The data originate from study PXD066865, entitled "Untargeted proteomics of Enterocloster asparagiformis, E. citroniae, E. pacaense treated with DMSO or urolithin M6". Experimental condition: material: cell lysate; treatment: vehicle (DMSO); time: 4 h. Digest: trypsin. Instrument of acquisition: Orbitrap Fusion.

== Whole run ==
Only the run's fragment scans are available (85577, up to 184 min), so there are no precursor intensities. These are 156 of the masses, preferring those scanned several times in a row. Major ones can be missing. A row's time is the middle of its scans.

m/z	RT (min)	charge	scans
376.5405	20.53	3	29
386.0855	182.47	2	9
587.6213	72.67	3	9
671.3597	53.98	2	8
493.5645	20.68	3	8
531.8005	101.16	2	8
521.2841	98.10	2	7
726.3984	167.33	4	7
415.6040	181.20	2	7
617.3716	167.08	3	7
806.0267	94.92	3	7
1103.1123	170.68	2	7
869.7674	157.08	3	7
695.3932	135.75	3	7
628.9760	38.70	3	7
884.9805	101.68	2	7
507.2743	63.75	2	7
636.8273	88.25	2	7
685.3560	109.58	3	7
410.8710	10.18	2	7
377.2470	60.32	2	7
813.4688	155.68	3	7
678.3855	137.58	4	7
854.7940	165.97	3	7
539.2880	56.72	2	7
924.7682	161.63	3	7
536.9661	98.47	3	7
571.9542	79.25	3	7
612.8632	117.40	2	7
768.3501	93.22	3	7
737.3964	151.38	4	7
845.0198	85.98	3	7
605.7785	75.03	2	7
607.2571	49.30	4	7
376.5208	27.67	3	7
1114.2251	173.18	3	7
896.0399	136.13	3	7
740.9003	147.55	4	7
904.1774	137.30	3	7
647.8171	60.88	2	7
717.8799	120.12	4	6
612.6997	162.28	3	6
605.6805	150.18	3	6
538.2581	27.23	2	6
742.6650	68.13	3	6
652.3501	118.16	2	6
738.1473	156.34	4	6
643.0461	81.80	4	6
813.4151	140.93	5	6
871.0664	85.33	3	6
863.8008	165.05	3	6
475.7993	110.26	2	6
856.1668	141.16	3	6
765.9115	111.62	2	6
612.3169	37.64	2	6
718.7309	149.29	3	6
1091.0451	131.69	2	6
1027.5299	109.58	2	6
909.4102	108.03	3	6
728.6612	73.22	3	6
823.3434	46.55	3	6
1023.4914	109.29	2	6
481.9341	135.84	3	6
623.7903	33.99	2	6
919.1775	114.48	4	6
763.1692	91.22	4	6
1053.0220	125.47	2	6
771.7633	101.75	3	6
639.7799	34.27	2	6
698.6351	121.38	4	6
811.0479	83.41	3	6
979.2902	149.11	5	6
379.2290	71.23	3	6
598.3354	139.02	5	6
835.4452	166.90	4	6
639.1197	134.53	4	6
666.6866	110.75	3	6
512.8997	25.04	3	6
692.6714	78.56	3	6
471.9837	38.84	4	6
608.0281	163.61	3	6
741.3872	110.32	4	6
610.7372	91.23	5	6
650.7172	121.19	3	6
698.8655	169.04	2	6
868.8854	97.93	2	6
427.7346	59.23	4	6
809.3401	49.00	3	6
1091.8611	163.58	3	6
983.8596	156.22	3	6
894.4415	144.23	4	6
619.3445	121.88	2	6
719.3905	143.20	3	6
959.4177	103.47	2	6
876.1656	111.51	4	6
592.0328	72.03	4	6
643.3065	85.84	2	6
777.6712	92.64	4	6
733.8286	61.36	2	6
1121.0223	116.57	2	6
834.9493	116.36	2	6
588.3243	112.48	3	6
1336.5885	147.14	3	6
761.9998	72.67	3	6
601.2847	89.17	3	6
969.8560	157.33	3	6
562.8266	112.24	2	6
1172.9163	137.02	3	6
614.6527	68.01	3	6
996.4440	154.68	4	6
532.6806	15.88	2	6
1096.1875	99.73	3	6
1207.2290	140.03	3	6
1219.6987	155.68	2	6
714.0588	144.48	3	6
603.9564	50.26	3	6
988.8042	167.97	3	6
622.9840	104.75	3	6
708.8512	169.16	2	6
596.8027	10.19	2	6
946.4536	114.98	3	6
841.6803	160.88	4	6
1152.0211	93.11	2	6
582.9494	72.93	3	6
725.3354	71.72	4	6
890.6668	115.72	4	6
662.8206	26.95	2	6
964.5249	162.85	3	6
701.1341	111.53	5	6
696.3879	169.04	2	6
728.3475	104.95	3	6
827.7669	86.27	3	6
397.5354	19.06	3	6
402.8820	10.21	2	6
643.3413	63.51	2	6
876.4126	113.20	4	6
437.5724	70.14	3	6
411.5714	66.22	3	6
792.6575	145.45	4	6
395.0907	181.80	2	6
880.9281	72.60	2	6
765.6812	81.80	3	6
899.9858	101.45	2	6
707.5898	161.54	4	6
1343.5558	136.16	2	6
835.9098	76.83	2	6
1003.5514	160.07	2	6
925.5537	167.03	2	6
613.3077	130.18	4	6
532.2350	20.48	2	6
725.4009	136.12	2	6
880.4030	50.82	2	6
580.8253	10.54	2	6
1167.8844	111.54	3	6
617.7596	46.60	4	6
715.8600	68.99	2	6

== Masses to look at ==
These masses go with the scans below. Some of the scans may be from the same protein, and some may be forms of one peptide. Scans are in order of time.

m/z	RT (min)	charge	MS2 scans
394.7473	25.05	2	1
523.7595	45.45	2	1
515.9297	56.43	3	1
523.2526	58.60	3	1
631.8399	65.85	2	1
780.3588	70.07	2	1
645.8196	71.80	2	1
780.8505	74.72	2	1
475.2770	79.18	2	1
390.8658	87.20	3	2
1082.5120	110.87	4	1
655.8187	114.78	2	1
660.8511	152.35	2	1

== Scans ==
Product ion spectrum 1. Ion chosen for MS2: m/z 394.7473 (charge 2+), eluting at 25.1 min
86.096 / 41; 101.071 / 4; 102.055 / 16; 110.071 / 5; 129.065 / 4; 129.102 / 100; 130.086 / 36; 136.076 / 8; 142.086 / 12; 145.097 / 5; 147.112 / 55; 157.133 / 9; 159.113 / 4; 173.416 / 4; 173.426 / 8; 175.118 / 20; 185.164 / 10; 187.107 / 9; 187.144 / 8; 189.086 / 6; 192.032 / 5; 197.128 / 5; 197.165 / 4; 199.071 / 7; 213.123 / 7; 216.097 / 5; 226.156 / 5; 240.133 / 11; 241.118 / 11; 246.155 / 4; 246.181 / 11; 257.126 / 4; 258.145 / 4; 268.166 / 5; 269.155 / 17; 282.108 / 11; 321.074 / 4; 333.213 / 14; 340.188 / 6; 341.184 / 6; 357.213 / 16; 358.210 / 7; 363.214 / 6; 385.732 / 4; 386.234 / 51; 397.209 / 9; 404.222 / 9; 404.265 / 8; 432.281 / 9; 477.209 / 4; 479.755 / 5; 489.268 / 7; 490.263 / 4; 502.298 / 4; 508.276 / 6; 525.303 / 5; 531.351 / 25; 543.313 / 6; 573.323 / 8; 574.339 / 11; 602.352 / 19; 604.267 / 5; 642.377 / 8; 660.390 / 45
ID: KEVVSVK (0.99)
Ions assigned:
y1 +K: 147.112
y2 +V: 246.181
y3 +S: 333.213
y4 +V: 432.281
y5 +V: 531.351
y6 +E: 660.390
b2 +KE: 258.145
b3 +V: 357.213
b5 +VS: 543.313
b6 +V: 642.377
y1-H2O: 129.102
y1-NH3: 130.086
b2-H2O: 240.133
b2-NH3: 241.118
b3-NH3: 340.188
b5-H2O: 525.303
p-NH3 2+: 386.234
immonium E: 102.055

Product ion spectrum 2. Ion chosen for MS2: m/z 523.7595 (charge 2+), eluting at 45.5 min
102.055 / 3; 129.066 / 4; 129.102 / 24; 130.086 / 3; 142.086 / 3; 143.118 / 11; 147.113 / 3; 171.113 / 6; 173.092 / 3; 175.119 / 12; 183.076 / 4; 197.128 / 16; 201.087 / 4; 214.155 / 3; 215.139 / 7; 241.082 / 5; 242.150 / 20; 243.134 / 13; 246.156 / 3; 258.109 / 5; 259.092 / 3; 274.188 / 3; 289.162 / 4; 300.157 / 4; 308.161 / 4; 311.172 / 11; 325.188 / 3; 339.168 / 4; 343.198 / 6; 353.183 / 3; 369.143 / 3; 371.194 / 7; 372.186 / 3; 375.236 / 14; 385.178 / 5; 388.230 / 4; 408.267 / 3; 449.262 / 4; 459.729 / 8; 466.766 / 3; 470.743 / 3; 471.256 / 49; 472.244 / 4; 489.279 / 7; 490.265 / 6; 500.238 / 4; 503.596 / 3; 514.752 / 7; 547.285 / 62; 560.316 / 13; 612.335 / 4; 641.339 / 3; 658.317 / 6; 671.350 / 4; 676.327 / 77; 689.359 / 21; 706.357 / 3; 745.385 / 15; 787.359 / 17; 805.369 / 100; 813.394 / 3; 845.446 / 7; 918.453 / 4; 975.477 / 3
ID: AGIEEGDTVR (0.99)
Ions assigned:
y1 +R: 175.119
y2 +V: 274.188
y3 +T: 375.236
y4 +D: 490.265
y5 +G: 547.285
y6 +E: 676.327
y7 +E: 805.369
y8 +I: 918.453
y8 2+: 459.729
y9 +G: 975.477
b2 +AG: 129.066
b3 +I: 242.150
b4 +E: 371.194
b5 +E: 500.238
y6-H2O: 658.317
y7-H2O: 787.359
b4-H2O: 353.183
a3: 214.155
a4: 343.198
a5: 472.244
p-H2O 2+: 514.752
GI-CO internal: 143.118
GI internal: 171.113
IE-CO internal: 215.139
EE-H2O internal: 241.082
IE internal: 243.134
EE internal: 259.092
GIE internal: 300.157
immonium E: 102.055
Apparently also in the isolation window: EAGVEATVGGR, charge 2, m/z 523.27; its peaks: b2 201.087, b3 258.109, y3 289.162, y4 388.230, y5 489.279, y6 560.316, y7 689.359, y9 845.446

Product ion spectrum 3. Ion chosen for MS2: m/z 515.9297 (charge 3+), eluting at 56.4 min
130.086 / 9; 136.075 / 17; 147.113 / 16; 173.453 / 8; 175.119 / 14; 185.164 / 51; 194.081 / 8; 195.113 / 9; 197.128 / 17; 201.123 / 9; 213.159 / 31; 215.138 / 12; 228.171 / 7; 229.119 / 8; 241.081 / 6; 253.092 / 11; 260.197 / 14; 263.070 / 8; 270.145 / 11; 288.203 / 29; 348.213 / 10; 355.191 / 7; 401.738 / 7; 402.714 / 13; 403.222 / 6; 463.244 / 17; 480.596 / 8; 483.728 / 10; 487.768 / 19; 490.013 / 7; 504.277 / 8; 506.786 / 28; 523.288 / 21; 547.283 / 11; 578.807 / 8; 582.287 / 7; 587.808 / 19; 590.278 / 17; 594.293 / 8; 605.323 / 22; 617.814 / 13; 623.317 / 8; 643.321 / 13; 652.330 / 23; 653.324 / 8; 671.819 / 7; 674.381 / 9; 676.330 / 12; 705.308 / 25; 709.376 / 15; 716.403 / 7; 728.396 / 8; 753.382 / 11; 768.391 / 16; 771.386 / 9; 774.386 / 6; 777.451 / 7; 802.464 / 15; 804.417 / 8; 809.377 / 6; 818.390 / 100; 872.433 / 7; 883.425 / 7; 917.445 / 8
ID: ELEEAGIKEGDTVR (0.99)
Ions assigned:
y1 +R: 175.119
y5: 547.283
y6 +E: 676.330
y7 +K: 804.417
y7 2+: 402.714
y9 2+ +GI: 487.768
y10 2+ +A: 523.288
y11 2+ +E: 587.808
y12 2+ +E: 652.330
y11-H2O 2+: 578.807
y12-H2O 2+: 643.321
a2: 215.138

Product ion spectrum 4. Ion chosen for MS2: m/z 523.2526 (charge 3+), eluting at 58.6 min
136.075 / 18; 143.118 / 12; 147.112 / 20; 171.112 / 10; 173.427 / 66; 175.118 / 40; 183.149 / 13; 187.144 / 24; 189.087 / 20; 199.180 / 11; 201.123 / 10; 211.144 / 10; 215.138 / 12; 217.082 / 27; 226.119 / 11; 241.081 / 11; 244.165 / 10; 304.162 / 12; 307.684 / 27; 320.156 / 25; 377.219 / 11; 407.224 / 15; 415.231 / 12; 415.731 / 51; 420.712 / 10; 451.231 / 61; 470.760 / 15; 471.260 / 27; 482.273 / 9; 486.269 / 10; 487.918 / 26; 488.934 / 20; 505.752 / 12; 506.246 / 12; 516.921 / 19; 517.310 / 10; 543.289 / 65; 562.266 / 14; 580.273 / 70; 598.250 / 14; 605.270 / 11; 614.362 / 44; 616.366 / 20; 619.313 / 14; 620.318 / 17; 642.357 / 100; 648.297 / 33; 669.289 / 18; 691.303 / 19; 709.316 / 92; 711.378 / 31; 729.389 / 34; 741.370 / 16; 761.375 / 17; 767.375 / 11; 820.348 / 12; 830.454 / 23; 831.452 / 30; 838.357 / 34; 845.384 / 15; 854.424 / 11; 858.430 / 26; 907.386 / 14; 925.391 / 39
ID: none found

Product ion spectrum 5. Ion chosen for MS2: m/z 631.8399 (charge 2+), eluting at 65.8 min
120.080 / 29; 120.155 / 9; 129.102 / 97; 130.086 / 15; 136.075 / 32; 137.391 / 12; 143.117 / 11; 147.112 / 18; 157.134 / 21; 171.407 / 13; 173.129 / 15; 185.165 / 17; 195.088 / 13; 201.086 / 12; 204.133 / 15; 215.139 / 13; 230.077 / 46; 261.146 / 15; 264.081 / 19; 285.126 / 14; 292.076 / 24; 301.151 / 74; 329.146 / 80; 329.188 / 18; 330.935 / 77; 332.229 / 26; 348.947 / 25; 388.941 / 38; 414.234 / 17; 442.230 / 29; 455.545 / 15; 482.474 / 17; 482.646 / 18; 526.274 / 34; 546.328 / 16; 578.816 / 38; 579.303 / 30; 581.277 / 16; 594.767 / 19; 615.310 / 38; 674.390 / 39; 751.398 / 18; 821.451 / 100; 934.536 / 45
ID: GGDVIFQVDKGK (0.99)
Ions assigned:
y1 +K: 147.112
y2 +G: 204.133
y3 +K: 332.229
y5 +VD: 546.328
y6 +Q: 674.390
y7 +F: 821.451
y8 +I: 934.536
b3 +GGD: 230.077
b4 +V: 329.146
b5 +I: 442.230
y1-H2O: 129.102
y1-NH3: 130.086
a4: 301.151
a5: 414.234
immonium F: 120.080

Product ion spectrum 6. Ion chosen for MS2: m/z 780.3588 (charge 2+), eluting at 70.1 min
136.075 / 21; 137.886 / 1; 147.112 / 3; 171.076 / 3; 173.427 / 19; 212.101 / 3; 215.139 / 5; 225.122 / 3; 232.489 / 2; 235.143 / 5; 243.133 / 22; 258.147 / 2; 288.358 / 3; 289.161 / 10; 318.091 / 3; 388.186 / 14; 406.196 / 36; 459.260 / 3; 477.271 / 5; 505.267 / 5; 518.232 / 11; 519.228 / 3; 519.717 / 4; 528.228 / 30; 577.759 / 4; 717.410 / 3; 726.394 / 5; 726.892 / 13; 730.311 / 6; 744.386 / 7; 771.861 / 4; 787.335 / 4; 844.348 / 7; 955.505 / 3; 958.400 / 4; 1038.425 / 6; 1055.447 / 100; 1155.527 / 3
ID: ELYVPNGGPDGGDGGR (0.99)
Ions assigned:
y3 +GGR: 289.161
y6 +GGD: 518.232
y8 +PD: 730.311
y9 +G: 787.335
y10 +G: 844.348
y11 +N: 958.400
y12 +P: 1055.447
y12 2+: 528.228
y13 2+ +V: 577.759
b2 +EL: 243.133
b3 +Y: 406.196
b4 +V: 505.267
y12-NH3: 1038.425
y12-H2O 2+: 519.228
y12-NH3 2+: 519.717
b2-H2O: 225.122
b3-H2O: 388.186
a2: 215.139
a4: 477.271
PN internal: 212.101
immonium Y: 136.075

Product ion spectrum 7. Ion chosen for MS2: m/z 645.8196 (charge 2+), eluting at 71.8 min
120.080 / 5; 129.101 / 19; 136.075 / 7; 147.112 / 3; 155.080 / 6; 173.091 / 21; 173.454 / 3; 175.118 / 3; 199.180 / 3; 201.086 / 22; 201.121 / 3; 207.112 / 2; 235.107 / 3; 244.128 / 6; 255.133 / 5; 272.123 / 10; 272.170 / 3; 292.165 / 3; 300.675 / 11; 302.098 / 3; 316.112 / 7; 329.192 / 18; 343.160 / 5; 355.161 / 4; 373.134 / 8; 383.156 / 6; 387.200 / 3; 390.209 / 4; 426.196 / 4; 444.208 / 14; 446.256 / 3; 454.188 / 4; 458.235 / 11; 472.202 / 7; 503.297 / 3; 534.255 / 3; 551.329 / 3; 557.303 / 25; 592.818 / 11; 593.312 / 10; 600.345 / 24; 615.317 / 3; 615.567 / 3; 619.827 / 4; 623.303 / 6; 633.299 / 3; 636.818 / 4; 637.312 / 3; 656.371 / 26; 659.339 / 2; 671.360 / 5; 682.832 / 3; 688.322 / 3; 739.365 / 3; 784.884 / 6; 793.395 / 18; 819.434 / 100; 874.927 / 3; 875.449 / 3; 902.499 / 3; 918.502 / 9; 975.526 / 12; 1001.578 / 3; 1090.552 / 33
ID: AEDGVYVVEGPR (0.99)
Ions assigned:
y1 +R: 175.118
y2 +P: 272.170
y3 +G: 329.192
y4 +E: 458.235
y5 +V: 557.303
y6 +V: 656.371
y7 +Y: 819.434
y8 +V: 918.502
y9 +G: 975.526
y10 +D: 1090.552
b2 +AE: 201.086
b3 +D: 316.112
b4 +G: 373.134
b5 +V: 472.202
b5-H2O: 454.188
a2: 173.091
a5: 444.208
p-H2O 2+: 636.818
GP internal: 155.080
DGV internal: 272.123
EDG internal: 302.098
immonium Y: 136.075

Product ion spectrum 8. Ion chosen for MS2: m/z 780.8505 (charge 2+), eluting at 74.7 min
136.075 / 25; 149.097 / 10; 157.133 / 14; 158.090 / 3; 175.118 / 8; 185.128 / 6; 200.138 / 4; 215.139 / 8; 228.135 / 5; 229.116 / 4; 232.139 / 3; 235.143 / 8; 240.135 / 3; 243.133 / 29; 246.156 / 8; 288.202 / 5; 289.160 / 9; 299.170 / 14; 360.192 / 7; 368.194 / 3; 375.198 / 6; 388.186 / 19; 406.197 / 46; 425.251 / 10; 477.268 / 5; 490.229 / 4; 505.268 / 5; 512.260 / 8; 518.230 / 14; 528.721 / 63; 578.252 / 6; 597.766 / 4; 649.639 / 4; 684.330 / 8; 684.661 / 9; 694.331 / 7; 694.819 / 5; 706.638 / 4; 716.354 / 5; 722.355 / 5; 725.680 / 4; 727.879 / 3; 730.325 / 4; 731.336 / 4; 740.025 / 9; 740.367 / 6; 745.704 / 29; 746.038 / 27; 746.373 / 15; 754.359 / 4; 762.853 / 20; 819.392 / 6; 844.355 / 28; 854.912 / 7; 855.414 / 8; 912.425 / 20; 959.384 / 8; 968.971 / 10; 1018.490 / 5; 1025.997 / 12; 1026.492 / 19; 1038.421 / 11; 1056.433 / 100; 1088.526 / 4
Compared with scan 6, the neutral mass is about 0.98 Da heavier. Shared peaks include scan 6's b2, b3, b4, y3, y6, y8 and y10. Shifted by that mass, divided by the ion's charge: that scan's y11 to 959.384, y12 to 1056.433, y12 2+ to 528.721, y13 2+ to 578.252.
ID: ELYVPN(deam)GGPDGGDGGR (0.99)
Ions assigned:
y1 +R: 175.118
y2 +G: 232.139
y3 +G: 289.160
y6 +GGD: 518.230
y8 +PD: 730.325
y10 +GG: 844.355
y11 +N(deam): 959.384
y12 +P: 1056.433
y12 2+: 528.721
y13 2+ +V: 578.252
b2 +EL: 243.133
b3 +Y: 406.197
b4 +V: 505.268
y1-NH3: 158.090
y12-H2O: 1038.421
b3-H2O: 388.186
a2: 215.139
a4: 477.268
YVP internal: 360.192
immonium Y: 136.075

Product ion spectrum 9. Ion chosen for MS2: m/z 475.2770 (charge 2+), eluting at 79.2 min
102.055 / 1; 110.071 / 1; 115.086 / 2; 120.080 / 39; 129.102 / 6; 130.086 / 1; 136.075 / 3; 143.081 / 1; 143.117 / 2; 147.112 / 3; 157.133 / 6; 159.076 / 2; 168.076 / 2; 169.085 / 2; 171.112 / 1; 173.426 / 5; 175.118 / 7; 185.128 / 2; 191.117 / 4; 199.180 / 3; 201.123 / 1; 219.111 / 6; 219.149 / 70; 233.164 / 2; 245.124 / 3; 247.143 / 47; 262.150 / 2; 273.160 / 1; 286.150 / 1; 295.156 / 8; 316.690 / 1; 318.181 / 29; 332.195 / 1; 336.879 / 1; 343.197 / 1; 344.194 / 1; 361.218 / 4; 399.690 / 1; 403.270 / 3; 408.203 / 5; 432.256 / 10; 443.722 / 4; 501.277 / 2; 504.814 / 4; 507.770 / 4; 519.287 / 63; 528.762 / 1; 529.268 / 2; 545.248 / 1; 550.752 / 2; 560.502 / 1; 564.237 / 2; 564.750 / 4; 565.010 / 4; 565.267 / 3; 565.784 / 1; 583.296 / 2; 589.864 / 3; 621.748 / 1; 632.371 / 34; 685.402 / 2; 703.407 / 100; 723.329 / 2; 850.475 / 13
ID: VFAISAVSR (0.99)
Ions assigned:
y1 +R: 175.118
y2 +S: 262.150
y3 +V: 361.218
y4 +A: 432.256
y5 +S: 519.287
y6 +I: 632.371
y6 2+: 316.690
y7 +A: 703.407
y8 +F: 850.475
b2 +VF: 247.143
b3 +A: 318.181
y2-NH3: 245.124
y3-NH3: 344.194
y5-H2O: 501.277
y7-H2O: 685.402
a2: 219.149
AV-CO internal: 143.117
AI-CO internal: 157.133
SA internal: 159.076
AV internal: 171.112
AI internal: 185.128
FA-CO internal: 191.117
IS internal: 201.123
FA internal: 219.111
FAI internal: 332.195
AISA internal: 343.197
immonium F: 120.080

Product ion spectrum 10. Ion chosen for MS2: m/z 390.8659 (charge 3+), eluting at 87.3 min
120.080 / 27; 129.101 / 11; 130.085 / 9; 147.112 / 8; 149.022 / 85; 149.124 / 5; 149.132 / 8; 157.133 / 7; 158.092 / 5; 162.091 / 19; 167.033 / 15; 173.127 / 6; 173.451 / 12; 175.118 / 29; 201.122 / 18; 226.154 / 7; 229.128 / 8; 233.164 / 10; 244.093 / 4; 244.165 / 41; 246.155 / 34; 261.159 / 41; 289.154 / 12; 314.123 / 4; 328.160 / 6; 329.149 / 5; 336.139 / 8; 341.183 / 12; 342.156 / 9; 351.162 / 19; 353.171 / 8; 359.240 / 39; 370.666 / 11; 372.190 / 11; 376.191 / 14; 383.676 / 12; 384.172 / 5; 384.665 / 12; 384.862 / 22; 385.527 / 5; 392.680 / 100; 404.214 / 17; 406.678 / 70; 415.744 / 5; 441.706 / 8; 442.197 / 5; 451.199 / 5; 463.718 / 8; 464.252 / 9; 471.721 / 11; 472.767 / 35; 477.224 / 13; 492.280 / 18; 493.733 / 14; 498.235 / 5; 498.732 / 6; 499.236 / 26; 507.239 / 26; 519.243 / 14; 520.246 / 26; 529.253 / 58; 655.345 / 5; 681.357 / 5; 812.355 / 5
ID: no confident match

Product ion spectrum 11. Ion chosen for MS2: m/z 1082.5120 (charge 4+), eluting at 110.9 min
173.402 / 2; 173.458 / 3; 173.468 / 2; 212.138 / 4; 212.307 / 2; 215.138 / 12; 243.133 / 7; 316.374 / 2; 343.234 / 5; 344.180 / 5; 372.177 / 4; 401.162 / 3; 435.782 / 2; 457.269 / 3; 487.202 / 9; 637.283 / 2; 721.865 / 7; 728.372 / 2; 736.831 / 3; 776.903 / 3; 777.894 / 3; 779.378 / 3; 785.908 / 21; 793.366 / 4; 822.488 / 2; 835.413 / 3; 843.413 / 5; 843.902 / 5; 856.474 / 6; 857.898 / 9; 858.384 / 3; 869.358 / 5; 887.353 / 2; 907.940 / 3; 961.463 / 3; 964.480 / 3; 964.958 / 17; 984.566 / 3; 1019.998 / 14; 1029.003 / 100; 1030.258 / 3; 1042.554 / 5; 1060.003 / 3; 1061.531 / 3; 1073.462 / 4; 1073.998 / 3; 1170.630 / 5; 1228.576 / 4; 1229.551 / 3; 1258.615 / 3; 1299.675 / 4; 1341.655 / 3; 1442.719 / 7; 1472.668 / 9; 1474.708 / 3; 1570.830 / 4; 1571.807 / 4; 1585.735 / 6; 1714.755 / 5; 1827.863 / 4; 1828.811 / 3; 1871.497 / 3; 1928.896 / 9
ID: not identified

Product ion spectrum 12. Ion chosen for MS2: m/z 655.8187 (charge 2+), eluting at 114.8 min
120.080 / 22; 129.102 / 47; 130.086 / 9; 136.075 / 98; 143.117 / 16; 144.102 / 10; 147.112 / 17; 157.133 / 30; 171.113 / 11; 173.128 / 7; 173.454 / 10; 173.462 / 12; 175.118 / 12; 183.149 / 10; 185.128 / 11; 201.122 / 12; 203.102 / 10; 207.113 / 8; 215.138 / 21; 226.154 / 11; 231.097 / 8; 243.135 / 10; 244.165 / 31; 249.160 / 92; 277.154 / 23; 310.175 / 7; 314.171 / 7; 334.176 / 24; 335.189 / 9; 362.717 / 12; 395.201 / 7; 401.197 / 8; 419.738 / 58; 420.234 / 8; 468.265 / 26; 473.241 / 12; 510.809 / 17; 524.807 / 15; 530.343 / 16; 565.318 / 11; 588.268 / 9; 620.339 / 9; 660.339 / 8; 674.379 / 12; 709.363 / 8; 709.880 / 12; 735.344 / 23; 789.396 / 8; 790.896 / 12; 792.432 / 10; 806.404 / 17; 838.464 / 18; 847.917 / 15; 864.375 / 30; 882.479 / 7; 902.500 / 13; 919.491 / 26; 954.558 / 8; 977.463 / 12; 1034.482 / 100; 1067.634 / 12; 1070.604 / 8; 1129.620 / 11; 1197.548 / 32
ID: IYGLEFDYYK (0.99)
Ions assigned:
y1 +K: 147.112
y2 +Y: 310.175
y3 +Y: 473.241
y4 +D: 588.268
y5 +F: 735.344
y6 +E: 864.375
y7 +L: 977.463
y8 +G: 1034.482
y9 +Y: 1197.548
b2 +IY: 277.154
b3 +G: 334.176
y1-H2O: 129.102
y1-NH3: 130.086
a2: 249.160
GL-CO internal: 143.117
GL internal: 171.113
LE-CO internal: 215.138
LE internal: 243.135
immonium F: 120.080
immonium Y: 136.075
Apparently also in the isolation window: RFLLHGNPLLADWVTSK, charge 3, m/z 656.37; its peaks: b4 530.343, y5 620.339, y7 806.404, b7 838.464, y8 919.491, y10 1129.620

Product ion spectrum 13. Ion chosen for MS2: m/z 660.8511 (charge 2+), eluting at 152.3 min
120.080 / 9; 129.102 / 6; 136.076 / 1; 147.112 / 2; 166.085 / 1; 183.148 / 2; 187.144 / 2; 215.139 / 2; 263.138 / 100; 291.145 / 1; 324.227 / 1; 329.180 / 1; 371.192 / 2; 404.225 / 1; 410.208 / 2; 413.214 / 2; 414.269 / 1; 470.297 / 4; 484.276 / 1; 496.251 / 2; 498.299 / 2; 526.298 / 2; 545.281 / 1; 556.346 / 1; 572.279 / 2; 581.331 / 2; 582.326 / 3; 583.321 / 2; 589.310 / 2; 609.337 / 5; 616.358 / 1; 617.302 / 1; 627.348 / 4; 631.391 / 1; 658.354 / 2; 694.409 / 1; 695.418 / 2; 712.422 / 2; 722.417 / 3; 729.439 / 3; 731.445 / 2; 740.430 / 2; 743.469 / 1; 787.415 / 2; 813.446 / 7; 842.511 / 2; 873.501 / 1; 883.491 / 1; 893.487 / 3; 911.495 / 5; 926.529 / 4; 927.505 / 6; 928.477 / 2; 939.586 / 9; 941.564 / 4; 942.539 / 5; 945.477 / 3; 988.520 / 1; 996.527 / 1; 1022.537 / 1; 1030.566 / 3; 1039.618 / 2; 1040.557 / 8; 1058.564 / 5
ID: LTGGLGGALGGGFPF (0.99)
Ions assigned:
y1 +F: 166.085
y2 +P: 263.138
y3 +F: 410.208
b2 +LT: 215.139
b4 +GG: 329.180
b8: 627.348
b9 +L: 740.430
b12 +GGG: 911.495
b13 +F: 1058.564
b8-H2O: 609.337
b9-H2O: 722.417
b12-H2O: 893.487
b13-H2O: 1040.557
a2: 187.144
a13: 1030.566
immonium F: 120.080
Apparently also in the isolation window: KISNIQEILPLLEQIVK, charge 3, m/z 660.07; its peaks: y1 147.112, b5 556.346, b7 813.446, b8 926.529, y8 939.586, b9 1039.618

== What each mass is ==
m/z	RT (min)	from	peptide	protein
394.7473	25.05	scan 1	KEVVSVK	Nucleoid-associated protein CLOSTASPAR_01076 (C0CVS2)
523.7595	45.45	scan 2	AGIEEGDTVR	obgE
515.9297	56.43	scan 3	ELEEAGIKEGDTVR	a variant or close relative of obgE
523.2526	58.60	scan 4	not assigned	-
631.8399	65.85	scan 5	GGDVIFQVDKGK	obgE
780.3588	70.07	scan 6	ELYVPNGGPDGGDGGR	obgE
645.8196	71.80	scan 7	AEDGVYVVEGPR	obgE
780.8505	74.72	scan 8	ELYVPN(deam)GGPDGGDGGR	obgE
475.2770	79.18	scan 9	VFAISAVSR	obgE
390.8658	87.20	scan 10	not assigned	-
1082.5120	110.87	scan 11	not assigned	-
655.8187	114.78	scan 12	IYGLEFDYYK	a variant or close relative of obgE
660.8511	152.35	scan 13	LTGGLGGALGGGFPF	Nucleoid-associated protein CLOSTASPAR_01076 (C0CVS2)

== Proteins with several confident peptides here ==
- Scans 1 and 13: 2 peptides of Nucleoid-associated protein CLOSTASPAR_01076 (CLOSTASPAR_01076, C0CVS2, [Clostridium] asparagiforme). These scans cover residues 58-64 and 104-118 of its 118 residues.
- Scans 2, 3, 5, 6, 7, 8, 9 and 12: 7 peptides of GTPase Obg (obgE, A0AA41FFP9, Enterocloster citroniae) or of its close relatives.